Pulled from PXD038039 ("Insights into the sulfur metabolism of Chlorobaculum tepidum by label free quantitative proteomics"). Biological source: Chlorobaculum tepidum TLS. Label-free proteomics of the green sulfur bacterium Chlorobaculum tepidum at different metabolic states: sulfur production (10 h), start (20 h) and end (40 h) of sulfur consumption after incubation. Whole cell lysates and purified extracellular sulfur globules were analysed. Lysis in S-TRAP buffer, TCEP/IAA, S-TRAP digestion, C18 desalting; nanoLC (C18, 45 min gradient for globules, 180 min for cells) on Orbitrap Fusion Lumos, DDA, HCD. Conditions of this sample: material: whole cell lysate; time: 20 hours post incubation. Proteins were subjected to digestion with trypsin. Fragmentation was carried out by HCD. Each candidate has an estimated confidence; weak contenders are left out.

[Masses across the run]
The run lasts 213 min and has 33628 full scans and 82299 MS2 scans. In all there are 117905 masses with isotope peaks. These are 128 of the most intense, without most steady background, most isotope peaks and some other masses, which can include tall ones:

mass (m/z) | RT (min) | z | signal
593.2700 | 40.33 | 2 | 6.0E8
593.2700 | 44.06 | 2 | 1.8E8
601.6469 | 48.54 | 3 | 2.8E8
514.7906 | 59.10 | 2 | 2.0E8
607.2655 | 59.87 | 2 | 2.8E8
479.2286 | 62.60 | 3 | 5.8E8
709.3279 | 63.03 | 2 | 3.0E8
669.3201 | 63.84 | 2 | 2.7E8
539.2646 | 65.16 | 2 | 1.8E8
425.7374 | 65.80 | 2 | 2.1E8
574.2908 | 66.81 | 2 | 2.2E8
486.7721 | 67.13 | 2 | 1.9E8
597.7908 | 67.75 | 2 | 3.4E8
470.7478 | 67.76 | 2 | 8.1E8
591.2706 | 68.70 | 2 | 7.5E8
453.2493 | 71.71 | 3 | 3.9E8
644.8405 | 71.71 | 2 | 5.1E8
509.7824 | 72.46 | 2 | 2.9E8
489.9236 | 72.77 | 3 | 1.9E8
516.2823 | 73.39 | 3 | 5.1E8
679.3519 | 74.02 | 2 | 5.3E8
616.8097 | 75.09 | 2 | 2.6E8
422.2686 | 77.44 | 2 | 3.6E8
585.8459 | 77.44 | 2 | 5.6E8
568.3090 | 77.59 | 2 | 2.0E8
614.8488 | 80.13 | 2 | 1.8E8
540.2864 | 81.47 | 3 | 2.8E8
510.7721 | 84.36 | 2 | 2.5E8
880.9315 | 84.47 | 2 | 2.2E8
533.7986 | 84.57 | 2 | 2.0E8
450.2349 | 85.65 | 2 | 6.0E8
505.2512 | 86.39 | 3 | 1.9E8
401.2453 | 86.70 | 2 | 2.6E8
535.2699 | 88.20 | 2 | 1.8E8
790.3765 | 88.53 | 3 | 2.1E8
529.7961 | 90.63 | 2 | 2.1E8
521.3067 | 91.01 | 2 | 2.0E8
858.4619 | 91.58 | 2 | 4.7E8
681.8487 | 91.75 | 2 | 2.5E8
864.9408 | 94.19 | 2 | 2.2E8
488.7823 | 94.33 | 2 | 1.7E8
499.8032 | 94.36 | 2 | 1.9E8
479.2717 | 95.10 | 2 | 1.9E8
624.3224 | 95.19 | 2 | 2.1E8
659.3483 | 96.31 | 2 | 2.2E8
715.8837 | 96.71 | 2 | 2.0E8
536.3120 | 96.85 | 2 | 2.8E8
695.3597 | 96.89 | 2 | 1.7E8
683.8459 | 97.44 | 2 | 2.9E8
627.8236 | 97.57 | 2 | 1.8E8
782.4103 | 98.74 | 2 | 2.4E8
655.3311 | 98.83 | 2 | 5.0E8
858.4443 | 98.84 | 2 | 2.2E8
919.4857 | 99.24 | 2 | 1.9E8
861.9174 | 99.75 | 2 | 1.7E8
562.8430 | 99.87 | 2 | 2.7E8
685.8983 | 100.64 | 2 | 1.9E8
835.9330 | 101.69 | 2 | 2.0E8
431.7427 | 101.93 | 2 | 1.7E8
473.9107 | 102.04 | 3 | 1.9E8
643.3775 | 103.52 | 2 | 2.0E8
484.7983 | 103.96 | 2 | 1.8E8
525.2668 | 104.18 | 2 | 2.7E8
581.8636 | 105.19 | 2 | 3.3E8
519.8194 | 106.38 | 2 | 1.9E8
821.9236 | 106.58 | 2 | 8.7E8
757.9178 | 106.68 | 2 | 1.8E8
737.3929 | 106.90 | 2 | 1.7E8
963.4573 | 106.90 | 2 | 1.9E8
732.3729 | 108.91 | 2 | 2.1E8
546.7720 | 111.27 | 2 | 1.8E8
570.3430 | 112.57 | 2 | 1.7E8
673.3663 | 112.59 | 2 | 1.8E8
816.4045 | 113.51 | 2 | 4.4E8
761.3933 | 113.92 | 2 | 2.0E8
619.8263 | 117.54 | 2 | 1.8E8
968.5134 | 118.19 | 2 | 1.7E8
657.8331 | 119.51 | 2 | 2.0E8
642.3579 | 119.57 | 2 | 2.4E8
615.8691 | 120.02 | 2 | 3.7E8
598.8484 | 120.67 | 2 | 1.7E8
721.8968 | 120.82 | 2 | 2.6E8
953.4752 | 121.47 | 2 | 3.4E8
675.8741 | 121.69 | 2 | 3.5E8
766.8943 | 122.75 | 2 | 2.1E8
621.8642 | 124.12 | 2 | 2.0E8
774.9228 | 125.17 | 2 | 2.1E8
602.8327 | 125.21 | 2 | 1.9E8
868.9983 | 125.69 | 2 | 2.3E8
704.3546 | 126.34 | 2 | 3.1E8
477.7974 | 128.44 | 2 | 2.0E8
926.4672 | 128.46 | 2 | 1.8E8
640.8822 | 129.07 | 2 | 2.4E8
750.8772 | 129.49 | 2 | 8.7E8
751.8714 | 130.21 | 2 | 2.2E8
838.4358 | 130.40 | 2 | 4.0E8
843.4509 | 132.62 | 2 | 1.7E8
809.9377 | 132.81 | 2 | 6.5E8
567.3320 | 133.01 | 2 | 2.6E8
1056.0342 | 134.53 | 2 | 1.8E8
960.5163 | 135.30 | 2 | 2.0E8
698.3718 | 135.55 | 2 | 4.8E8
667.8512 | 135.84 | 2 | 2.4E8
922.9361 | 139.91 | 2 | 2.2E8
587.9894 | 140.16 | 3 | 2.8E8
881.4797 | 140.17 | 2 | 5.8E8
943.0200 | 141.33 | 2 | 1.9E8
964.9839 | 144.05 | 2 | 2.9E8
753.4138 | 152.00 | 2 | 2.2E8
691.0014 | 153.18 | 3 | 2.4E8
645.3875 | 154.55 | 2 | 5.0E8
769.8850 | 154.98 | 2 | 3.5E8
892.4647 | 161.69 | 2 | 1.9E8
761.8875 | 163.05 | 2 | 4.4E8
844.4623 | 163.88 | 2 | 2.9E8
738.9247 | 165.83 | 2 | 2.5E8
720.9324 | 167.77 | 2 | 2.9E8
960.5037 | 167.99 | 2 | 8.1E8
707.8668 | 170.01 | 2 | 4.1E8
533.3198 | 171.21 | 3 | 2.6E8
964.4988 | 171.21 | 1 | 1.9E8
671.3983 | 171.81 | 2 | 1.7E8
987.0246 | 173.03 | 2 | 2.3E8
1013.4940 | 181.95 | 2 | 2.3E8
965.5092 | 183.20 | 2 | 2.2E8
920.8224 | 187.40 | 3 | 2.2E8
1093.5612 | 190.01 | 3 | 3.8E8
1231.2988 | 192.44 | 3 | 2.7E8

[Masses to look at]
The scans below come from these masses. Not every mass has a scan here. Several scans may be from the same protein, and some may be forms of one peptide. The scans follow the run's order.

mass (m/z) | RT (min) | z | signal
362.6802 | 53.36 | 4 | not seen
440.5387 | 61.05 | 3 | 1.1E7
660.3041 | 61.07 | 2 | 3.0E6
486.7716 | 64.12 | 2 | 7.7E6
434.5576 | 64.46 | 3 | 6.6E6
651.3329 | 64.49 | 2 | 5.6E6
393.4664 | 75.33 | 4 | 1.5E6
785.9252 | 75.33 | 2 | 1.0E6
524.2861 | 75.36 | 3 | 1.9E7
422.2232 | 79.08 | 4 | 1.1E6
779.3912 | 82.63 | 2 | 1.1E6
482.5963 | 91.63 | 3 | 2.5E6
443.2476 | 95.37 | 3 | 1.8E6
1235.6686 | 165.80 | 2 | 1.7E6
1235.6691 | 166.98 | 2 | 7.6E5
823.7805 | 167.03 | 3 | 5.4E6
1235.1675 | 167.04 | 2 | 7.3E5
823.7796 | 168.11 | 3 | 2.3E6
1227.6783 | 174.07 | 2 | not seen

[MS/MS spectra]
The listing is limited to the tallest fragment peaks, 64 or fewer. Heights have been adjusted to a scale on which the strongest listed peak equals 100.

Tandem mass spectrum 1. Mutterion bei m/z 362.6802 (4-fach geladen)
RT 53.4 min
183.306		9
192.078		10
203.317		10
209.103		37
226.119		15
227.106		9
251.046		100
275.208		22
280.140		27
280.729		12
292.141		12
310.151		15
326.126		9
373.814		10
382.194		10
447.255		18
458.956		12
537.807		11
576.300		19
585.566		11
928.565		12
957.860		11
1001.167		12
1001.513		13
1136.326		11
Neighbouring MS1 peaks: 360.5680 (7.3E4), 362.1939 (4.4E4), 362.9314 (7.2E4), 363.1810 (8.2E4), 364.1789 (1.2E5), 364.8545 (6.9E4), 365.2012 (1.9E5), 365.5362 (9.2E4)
Suggested sequence: TAHAYAAWEGDKK
How sure: 0.90
Protein: Magnesium-chelatase 38 kDa subunit (bchI, Q93SW1)
Identified fragments: y5-NH3++ (280.140), y2 (275.208), y5 (576.300), y4 (447.255), b3 (310.151), b3-H2O (292.141)

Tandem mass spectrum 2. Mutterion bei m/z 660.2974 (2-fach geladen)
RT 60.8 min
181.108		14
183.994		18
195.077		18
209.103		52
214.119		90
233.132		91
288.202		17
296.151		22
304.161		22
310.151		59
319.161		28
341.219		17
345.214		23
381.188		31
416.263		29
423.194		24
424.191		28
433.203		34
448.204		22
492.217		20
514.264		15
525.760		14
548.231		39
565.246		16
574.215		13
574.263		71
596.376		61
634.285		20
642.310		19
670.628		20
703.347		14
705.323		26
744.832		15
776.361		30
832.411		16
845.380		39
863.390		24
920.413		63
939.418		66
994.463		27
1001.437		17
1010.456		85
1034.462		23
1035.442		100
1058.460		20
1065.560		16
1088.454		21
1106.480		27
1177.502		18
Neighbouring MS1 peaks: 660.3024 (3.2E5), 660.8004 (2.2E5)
Suggested sequence: TAHAYAAWEGDK
How sure: 0.90
Protein: Magnesium-chelatase 38 kDa subunit (bchI, Q93SW1)
Identified fragments: y9 (1010.456), y10++ (574.263), y8 (939.418), b3 (310.151), b4 (381.188), y7 (776.361), y3 (319.161), y6 (705.323), y4 (448.204), b10 (1058.460), y5 (634.285), b9-H2O++ (492.217), b9 (1001.437)

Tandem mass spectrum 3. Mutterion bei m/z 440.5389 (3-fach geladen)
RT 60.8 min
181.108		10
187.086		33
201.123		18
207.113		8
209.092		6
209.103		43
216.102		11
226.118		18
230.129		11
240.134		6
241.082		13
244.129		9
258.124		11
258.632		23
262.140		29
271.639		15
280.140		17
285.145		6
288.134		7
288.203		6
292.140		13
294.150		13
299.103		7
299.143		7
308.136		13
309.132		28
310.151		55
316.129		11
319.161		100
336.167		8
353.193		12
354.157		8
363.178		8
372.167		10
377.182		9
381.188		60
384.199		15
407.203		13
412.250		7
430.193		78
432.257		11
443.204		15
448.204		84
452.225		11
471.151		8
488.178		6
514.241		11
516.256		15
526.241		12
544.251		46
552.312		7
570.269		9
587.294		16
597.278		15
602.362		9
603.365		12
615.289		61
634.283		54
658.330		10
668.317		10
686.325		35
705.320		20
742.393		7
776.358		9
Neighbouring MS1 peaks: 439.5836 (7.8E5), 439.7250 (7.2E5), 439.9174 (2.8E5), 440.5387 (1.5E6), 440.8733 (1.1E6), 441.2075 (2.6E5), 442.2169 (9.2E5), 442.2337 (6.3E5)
Same neutral mass as scan 2, in a different charge state and at about the same time. Shared peaks include scan 2's b3, b4, y3, y4, y5, y6 and y7.
Suggested sequence: TAHAYAAWEGDK
How sure: 0.99
Protein: Magnesium-chelatase 38 kDa subunit (bchI, Q93SW1)
Identified fragments: y3 (319.161), y4 (448.204), y4-H2O (430.193), b6 (615.289), b4 (381.188), b3 (310.151), y5 (634.283), b5 (544.251), int. AH (209.103), b7 (686.325), y2 (262.140), y5-NH3++ (309.132), y6 (705.320), int. AHA (280.140), a6 (587.294), a5 (516.256), b6-H2O (597.278), int. AHAY (443.204), b3-H2O (292.140), a4 (353.193), b5-H2O (526.241), int. AW (258.124), int. AW-CO (230.129), int. WE (316.129), int. HAY (372.167), int. AH-CO (181.108), b7-H2O (668.317), a7 (658.330), y7 (776.358), y2-H2O (244.129), int. AYAA (377.182), b4-H2O (363.178), b6-H2O++ (299.143), int. WE-CO (288.134), int. WEGD (488.178)

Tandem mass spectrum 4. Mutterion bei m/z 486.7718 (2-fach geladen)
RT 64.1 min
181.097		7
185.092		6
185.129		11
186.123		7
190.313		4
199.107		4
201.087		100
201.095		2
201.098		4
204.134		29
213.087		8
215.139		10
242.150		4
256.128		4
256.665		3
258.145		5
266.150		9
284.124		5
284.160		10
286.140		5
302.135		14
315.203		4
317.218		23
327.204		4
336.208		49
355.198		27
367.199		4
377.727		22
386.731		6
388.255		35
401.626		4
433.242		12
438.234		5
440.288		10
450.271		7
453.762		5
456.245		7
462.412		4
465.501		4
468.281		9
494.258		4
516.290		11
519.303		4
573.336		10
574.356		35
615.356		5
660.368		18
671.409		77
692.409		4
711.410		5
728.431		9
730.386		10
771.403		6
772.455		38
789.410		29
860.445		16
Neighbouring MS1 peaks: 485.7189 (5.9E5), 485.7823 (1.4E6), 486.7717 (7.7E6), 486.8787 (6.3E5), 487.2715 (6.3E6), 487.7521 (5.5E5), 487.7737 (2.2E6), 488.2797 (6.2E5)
Suggested sequence: AETPSVALGK
How sure: 0.99
Protein: C-type cytochrome, putative (CT0188, Q8KFY2)
Identified fragments: b2 (201.087), y7 (671.409), y7++ (336.208), y8 (772.455), y6 (574.356), y4 (388.255), y2 (204.134), int. PSVA (355.198), y3 (317.218), y8-H2O++ (377.727), b3 (302.135), int. AL (185.129), int. PSV (284.160), int. PSVAL (468.281), int. PSV-H2O (266.150), int. TP-H2O (181.097), y2-H2O (186.123), y8++ (386.731), int. PS (185.092), int. SVA (258.145), b3-H2O (284.124), int. TPS (286.140), int. ALG (242.150), y7-H2O++ (327.204), int. TP (199.107)

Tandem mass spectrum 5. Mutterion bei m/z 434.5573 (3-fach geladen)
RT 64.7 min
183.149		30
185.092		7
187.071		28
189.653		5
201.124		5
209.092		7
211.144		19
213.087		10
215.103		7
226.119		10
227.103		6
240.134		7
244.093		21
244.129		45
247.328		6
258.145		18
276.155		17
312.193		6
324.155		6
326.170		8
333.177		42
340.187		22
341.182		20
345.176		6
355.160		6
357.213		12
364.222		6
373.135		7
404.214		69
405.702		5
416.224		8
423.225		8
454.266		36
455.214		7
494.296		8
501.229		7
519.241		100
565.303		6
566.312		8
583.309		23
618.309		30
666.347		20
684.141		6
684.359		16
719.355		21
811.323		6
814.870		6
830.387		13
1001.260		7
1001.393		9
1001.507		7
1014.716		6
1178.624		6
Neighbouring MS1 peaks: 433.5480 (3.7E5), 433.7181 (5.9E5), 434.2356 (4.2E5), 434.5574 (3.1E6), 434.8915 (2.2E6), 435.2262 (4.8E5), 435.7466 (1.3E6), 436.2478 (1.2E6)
Suggested sequence: KDPLETVDAGEK
How sure: 0.99
Protein: Magnesium-chelatase 38 kDa subunit (bchI, Q93SW1)
Identified fragments: y5 (519.241), y4 (404.214), b2 (244.129), y3 (333.177), b4 (454.266), int. PL-CO (183.149), y6 (618.309), int. DA (187.071), b5 (583.309), int. PLE (340.187), int. DAG (244.093), y7 (719.355), b6-H2O (666.347), b3 (341.182), int. PL (211.144), y2-H2O (258.145), y2 (276.155), b6 (684.359), y8-H2O (830.387), int. DP (213.087), b2-H2O (226.119), int. DPL (326.170), y5-H2O (501.229), int. DP-CO (185.092), int. DAGE (373.135), int. DPLE (455.214), int. VD (215.103), b5-H2O (565.303), b3-NH3 (324.155), b2-NH3 (227.103), int. TV (201.124)

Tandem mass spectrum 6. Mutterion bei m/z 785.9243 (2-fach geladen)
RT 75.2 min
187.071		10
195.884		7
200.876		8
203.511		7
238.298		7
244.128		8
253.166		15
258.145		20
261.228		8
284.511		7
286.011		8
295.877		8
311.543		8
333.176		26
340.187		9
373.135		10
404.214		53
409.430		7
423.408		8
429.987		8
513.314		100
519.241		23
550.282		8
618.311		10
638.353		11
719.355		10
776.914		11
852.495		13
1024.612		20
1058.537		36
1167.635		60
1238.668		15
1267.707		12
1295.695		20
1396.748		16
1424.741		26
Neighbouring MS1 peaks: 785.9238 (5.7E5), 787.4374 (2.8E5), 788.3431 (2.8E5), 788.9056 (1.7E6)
Compared with scan 5, this peptide measures about 269.18 Da heavier. The peaks in common include that scan's y3, y4, y5, y6 and y7. Moved by the same mass: that scan's b2 to 513.314 (b4 here), b5 to 852.495 (b7 here).
Suggested sequence: LRKDPLETVDAGEK
How sure: 0.99
Protein: Magnesium-chelatase 38 kDa subunit (bchI, Q93SW1)
Identified fragments: b4 (513.314), b10 (1167.635), y4 (404.214), y10 (1058.537), b13 (1424.741), y3 (333.176), y5 (519.241), y2-H2O (258.145), b12 (1295.695), a13 (1396.748), b11 (1238.668), b2-NH3 (253.166), b7 (852.495), a12 (1267.707), parent-H2O++ (776.914), y7 (719.355), y6 (618.311), int. DA (187.071), int. DAGE (373.135), int. PLE (340.187), int. KD (244.128)

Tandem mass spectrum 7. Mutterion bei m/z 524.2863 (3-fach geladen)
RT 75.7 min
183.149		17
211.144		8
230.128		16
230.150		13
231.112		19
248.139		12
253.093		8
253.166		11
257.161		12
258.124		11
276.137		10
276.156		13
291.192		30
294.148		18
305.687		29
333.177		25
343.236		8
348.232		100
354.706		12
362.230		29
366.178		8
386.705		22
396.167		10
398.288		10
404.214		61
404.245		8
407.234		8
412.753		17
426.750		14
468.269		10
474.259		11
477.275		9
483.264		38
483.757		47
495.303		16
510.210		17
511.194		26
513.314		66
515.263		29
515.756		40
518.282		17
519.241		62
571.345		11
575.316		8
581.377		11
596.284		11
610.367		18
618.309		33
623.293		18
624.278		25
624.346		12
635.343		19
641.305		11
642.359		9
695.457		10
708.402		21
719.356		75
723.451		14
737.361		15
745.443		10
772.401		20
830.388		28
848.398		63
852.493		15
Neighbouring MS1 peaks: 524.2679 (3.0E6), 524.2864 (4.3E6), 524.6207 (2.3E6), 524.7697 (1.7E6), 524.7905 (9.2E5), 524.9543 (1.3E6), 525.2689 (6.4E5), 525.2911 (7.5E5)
The same neutral mass as scan 6, at another charge. The peaks in common include that scan's b4, b7, y3, y4, y5, y6 and y7.
Suggested sequence: LRKDPLETVDAGEK
How sure: 0.99
Protein: Magnesium-chelatase 38 kDa subunit (bchI, Q93SW1)
Identified fragments: y7 (719.356), b4 (513.314), y8 (848.398), y5 (519.241), y4 (404.214), y6 (618.309), b6++ (362.230), b5++ (305.687), y8-H2O (830.388), y3 (333.177), b5 (610.367), parent-H2O+++ (518.282), int. PL-CO (183.149), b4-H2O (495.303), b7 (852.493), b7++ (426.750), b6 (723.451), y2 (276.156), b4++ (257.161), b2-NH3 (253.166), b8-H2O++ (468.269), a6 (695.457), b3 (398.288), b8++ (477.275), b10-H2O++ (575.316), int. PL (211.144)

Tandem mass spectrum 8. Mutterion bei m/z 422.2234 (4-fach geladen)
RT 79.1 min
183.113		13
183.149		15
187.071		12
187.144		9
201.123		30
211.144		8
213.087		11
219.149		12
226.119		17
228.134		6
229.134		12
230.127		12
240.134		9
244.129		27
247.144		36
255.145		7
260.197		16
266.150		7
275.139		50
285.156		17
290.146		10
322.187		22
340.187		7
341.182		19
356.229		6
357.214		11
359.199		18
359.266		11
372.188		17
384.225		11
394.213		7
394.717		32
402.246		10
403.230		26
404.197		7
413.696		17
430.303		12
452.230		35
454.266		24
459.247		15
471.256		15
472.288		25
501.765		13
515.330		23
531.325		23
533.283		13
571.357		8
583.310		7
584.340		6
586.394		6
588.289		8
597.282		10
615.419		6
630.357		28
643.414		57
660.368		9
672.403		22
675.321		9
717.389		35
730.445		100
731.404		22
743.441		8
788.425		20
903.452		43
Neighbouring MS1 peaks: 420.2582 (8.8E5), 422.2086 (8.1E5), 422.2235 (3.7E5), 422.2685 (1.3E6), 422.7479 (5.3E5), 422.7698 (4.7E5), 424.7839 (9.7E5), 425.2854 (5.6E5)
Against scan 5, the neutral mass is about 384.21 Da heavier. The peaks in common include that scan's b2, b3, b4 and b5. Moved by the same mass: scan 5's y2 to 660.368 (y5 here), y3 to 717.389 (y6 here), y4 to 788.425 (y7 here), y5 to 903.452 (y8 here).
Suggested sequence: KDPLETVDAGEKIDR
How sure: 0.99
Protein: Magnesium-chelatase 38 kDa subunit (bchI, Q93SW1)
Identified fragments: y8 (903.452), y6 (717.389), y8++ (452.230), y7++ (394.717), b2 (244.129), y3 (403.230), b4 (454.266), y4 (531.325), y7 (788.425), b3 (341.182), y6++ (359.199), b2-H2O (226.119), y9++ (501.765), int. KID (357.214), y2 (290.146), y5 (660.368), int. PLE (340.187), b5 (583.310)
Apparently also in the isolation window: LSGGVAVLK (2+, m/z 422.27): b2 (201.123), y2 (260.197), y3 (359.266), y4 (430.303), b7 (584.340), y6 (586.394), y7 (643.414), y8 (730.445)

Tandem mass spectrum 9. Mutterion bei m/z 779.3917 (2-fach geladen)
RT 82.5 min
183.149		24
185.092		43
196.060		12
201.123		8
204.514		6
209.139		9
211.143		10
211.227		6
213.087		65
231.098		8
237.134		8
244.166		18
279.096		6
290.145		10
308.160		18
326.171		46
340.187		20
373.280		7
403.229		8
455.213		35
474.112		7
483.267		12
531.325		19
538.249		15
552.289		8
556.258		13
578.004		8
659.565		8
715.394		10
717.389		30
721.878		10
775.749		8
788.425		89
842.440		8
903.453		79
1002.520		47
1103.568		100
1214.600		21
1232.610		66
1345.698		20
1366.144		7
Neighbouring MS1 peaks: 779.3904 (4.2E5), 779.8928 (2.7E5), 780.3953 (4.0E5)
Compared with scan 8, this peptide measures about 128.10 Da lighter. Recurring here: that scan's y2, y3, y4, y6, y7 and y8. Moved by the same mass: scan 8's b3 to 213.087 (b2 here), b4 to 326.171 (b3 here), b5 to 455.213 (b4 here).
Suggested sequence: DPLETVDAGEKIDR
How sure: 0.99
Protein: Magnesium-chelatase 38 kDa subunit (bchI, Q93SW1)
Identified fragments: y10 (1103.568), y7 (788.425), y8 (903.453), y11 (1232.610), b2 (213.087), y9 (1002.520), b3 (326.171), a2 (185.092), b4 (455.213), y6 (717.389), int. PL-CO (183.149), y11-H2O (1214.600), y12 (1345.698), int. PLE (340.187), y4 (531.325), b3-H2O (308.160), b5-H2O (538.249), b5 (556.258), y2 (290.145), y13++ (721.878), int. PL (211.143), y3 (403.229), y10++ (552.289), int. TV (201.123), int. ET (231.098)

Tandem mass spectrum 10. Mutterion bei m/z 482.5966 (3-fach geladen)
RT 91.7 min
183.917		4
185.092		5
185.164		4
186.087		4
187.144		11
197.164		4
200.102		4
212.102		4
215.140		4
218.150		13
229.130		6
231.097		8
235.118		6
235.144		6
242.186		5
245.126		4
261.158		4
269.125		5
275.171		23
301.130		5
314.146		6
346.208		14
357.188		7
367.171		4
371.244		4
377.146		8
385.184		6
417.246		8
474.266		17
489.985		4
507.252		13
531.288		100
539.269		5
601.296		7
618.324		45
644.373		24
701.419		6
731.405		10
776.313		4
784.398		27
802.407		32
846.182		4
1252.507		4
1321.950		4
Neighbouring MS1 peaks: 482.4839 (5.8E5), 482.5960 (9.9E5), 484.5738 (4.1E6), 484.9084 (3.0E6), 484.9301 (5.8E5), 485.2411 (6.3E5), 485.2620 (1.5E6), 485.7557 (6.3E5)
Suggested sequence: KLFNDPSLGGAAGAK
How sure: 0.99
Protein: C-type cytochrome, putative (CT0188, Q8KFY2)
Identified fragments: y7 (531.288), b5 (618.324), b7 (802.407), b7-H2O (784.398), y8 (644.373), y3 (275.171), y6 (474.266), y4 (346.208), y2 (218.150), y9 (731.405), int. FND (377.146), y5 (417.246), b5-NH3 (601.296), b2 (242.186), int. PS (185.092), b3-H2O (371.244), int. GAA (200.102), int. GGA (186.087), int. LF (261.158)

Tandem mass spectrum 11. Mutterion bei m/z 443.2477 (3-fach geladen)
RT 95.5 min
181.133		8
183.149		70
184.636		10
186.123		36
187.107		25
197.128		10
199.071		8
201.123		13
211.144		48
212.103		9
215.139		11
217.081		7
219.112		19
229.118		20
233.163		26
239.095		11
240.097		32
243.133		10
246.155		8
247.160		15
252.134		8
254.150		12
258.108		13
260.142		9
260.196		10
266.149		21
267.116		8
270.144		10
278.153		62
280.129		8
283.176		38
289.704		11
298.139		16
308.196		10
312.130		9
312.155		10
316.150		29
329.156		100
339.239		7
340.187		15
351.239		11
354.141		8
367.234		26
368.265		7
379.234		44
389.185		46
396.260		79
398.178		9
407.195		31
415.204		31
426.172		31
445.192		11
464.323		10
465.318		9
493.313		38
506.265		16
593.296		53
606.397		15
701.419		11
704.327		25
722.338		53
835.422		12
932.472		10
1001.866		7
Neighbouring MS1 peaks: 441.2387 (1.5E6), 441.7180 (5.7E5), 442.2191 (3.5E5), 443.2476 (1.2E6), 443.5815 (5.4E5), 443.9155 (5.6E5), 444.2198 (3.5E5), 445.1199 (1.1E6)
Suggested sequence: GKPLPLESVEMK
How sure: 0.99
Protein: C-type cytochrome, putative (CT0188, Q8KFY2)
Identified fragments: b4 (396.260), int. PL-CO (183.149), y2 (278.153), y5 (593.296), y6 (722.338), int. PL (211.144), y3-H2O (389.185), b4-NH3 (379.234), b3 (283.176), b5 (493.313), b2 (186.123), y3 (407.195), int. ESV (316.150), int. SV (187.107), y6-H2O (704.327), b3-NH3 (266.149), int. VE (229.118), y4 (506.265), int. ESV-H2O (298.139), b6 (606.397), int. PLE (340.187), b5++ (247.160), int. VE-CO (201.123), y7 (835.422), int. ESVE (445.192), int. LE-CO (215.139), int. LE (243.133), int. PLP (308.196), y8 (932.472), a5 (465.318), y2-H2O (260.142), int. ES-H2O (199.071), a4 (368.265), int. KPL (339.239), int. ES (217.081)

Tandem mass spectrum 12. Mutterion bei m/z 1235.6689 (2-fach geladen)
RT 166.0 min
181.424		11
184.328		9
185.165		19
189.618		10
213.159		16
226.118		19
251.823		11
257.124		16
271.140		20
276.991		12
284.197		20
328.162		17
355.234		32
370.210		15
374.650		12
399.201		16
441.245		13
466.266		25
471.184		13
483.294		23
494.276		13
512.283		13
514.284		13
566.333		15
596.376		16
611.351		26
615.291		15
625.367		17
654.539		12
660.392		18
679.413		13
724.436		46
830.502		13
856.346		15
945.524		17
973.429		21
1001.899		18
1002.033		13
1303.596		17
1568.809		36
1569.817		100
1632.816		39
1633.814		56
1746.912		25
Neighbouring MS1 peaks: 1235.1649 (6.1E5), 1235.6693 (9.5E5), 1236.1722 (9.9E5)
Suggested sequence: IVAAQQLLPQVTM[+15.9949]DDAVLTDIAK isolated at M+1
How sure: 0.90
Protein: Magnesium-chelatase 38 kDa subunit (bchI, Q93SW1)
Identified fragments: y15-CH4SO isotope (1569.817), y15 isotope (1633.814), b7 (724.436), y15 (1632.816), y15-CH4SO (1568.809), b4 (355.234), b6 (611.351), b5-NH3 (466.266), b5 (483.294), b3 (284.197), int. AAQ (271.140), a2 (185.165), y6 (660.392), y9 (945.524), int. AQQ (328.162), int. AAQQ (399.201), b2 (213.159), int. QQL (370.210), y8 (830.502), int. AQQL (441.245)

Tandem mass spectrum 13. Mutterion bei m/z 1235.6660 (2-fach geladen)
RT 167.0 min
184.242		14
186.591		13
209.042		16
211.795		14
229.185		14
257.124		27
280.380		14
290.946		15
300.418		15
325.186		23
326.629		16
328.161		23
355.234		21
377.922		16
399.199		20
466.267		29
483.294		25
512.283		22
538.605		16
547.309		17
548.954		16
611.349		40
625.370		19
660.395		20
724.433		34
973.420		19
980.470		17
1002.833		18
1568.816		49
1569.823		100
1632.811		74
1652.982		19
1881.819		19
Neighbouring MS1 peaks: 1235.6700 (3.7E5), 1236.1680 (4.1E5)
Suggested sequence: IVAAQQLLPQVTM[+15.9949]DDAVLTDIAK isolated at M+1
How sure: 0.90
Protein: Magnesium-chelatase 38 kDa subunit (bchI, Q93SW1)
Identified fragments: y15-CH4SO isotope (1569.823), y15 (1632.811), y15-CH4SO (1568.816), b6 (611.349), b7 (724.433), b5-NH3 (466.267), b5 (483.294), int. PQV (325.186), int. AQQ (328.161), b4 (355.234), y6 (660.395), int. AAQQ (399.199), y5 (547.309)

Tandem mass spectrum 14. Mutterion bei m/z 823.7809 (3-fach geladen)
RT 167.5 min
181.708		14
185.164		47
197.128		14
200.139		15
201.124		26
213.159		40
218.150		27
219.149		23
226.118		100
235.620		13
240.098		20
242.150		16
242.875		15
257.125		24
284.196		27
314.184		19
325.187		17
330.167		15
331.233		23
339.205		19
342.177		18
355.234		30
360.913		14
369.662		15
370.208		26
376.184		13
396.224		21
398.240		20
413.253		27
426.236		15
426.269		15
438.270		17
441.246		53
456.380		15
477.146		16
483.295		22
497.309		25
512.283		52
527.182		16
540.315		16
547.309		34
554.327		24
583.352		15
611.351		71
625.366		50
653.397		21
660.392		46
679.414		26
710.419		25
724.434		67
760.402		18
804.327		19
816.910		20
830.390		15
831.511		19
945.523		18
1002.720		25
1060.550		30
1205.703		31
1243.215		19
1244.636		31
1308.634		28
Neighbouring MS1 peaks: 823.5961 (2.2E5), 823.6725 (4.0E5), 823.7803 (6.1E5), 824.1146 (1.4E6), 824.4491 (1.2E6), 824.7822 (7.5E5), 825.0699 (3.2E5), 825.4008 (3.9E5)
Suggested sequence: IVAAQQLLPQVTM[+15.9949]DDAVLTDIAK
How sure: 0.99
Protein: Magnesium-chelatase 38 kDa subunit (bchI, Q93SW1)
Identified fragments: b6 (611.351), b7 (724.434), int. AQQL (441.246), a2 (185.164), y6 (660.392), b2 (213.159), y5 (547.309), y12-CH4SO (1244.636), b4 (355.234), y10 (1060.550), y12 (1308.634), b3 (284.196), y2 (218.150), y2-NH3 (201.124), int. QQL (370.208), y3 (331.233), b5 (483.295), y15++ (816.910), int. LPQ (339.205), y9 (945.523), int. PQV (325.187), int. LPQV (438.270), int. VAA (242.150), int. LTD (330.167), int. PQVT (426.236), a6 (583.352), y2-H2O (200.139)

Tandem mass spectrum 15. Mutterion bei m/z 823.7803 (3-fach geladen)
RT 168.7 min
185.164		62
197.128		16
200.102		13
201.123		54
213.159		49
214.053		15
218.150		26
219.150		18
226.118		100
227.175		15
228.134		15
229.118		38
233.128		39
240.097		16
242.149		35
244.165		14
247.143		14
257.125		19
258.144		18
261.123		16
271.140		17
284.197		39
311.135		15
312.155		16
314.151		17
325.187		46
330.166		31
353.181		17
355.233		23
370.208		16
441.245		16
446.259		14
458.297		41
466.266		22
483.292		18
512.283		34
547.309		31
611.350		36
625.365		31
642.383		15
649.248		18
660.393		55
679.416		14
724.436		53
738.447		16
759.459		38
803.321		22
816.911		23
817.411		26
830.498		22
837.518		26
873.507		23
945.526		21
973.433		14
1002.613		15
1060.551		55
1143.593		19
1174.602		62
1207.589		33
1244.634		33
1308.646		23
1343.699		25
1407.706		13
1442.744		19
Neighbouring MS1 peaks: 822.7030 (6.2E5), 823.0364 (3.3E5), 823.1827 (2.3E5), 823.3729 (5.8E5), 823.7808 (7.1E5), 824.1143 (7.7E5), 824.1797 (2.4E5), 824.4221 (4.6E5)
The same precursor as scan 14. Shared peaks include that scan's b7, y2, y5, y6, y9, y10, y12 and y15++.
Suggested sequence: IVAAQQLLPQVTM[+15.9949]DDAVLTDIAK
How sure: 0.99
Protein: Magnesium-chelatase 38 kDa subunit (bchI, Q93SW1)
Identified fragments: int. PQ (226.118), a2 (185.164), y6 (660.393), y10 (1060.551), y2-NH3 (201.123), b7 (724.436), b2 (213.159), int. PQV (325.187), b3 (284.197), int. DI (229.118), y7 (759.459), b6 (611.350), int. QL (242.149), y12-CH4SO (1244.634), y11 (1207.589), int. LTD (330.166), y5 (547.309), y2 (218.150), b8 (837.518), y15++ isotope (817.411), y13-CH4SO (1343.699), b4 (355.233), y15++ (816.911), y12 (1308.646), y8 (830.498), b5-NH3 (466.266), y9 (945.526), int. QQ (257.125), y11-CH4SO (1143.593), b5 (483.292), int. AAQ (271.140), int. LTD-H2O (312.155), int. AQQL (441.245), int. QQL (370.208), int. LL (227.175), int. QV (228.134), y6-H2O (642.383), y4 (446.259), int. AQ (200.102), y13 (1407.706)

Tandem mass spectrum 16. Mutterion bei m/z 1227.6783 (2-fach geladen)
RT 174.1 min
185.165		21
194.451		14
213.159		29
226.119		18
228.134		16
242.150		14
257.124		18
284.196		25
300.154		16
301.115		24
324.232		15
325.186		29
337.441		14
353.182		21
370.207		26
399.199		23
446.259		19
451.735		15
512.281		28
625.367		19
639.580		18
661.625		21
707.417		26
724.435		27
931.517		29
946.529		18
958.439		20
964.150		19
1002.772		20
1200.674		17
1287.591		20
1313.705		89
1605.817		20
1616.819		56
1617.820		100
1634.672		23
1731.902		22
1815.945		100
Suggested sequence: IVAAQQLLPQVTMDDAVLTDIAK isolated at M+1
How sure: 0.60
Protein: Magnesium-chelatase 38 kDa subunit (bchI, Q93SW1), if the peptide is right
Identified fragments: y15 isotope (1617.820), y15 (1616.819), int. PQV (325.186), b2 (213.159), b7 (724.435), int. QQL (370.207), b3 (284.196), int. AAQQ (399.199), a2 (185.165), b15-H2O (1605.817), y4 (446.259), int. DIA (300.154), int. VAA (242.150)

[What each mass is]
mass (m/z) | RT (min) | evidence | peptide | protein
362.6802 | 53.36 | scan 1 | TAHAYAAWEGDKK | bchI
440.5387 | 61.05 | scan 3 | TAHAYAAWEGDK | bchI
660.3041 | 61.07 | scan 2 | TAHAYAAWEGDK | bchI
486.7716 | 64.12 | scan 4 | AETPSVALGK | C-type cytochrome, putative (Q8KFY2)
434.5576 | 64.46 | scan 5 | KDPLETVDAGEK | bchI
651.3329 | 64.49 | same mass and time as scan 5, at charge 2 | KDPLETVDAGEK | bchI
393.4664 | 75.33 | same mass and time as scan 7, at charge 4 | LRKDPLETVDAGEK | bchI
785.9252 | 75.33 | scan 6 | LRKDPLETVDAGEK | bchI
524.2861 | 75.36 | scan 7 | LRKDPLETVDAGEK | bchI
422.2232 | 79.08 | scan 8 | KDPLETVDAGEKIDR | bchI
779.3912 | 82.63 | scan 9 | DPLETVDAGEKIDR | bchI
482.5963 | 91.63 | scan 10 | KLFNDPSLGGAAGAK | C-type cytochrome, putative (Q8KFY2)
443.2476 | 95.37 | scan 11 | GKPLPLESVEMK | C-type cytochrome, putative (Q8KFY2)
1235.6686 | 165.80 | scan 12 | IVAAQQLLPQVTM[+15.9949]DDAVLTDIAK isolated at M+1 | bchI
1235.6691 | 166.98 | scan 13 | IVAAQQLLPQVTM[+15.9949]DDAVLTDIAK isolated at M+1 | bchI
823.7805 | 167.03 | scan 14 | IVAAQQLLPQVTM[+15.9949]DDAVLTDIAK | bchI
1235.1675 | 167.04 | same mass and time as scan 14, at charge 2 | IVAAQQLLPQVTM[+15.9949]DDAVLTDIAK | bchI
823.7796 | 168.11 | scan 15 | IVAAQQLLPQVTM[+15.9949]DDAVLTDIAK | bchI
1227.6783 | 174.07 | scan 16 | IVAAQQLLPQVTMDDAVLTDIAK isolated at M+1 (uncertain) | bchI, if the peptide is right

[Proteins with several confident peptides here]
- Scans 1, 2, 3, 5, 6, 7, 8, 9, 12, 13, 14 and 15: 7 peptides of Magnesium-chelatase 38 kDa subunit (bchI, Q93SW1). These scans cover residues 292-314, 333-345 and 363-379 of its 392 residues. Scan 16 may belong here too.
- Scans 4, 10 and 11: 3 peptides of C-type cytochrome, putative (CT0188, Q8KFY2). These scans cover residues 56-80 and 115-126 of its 142 residues.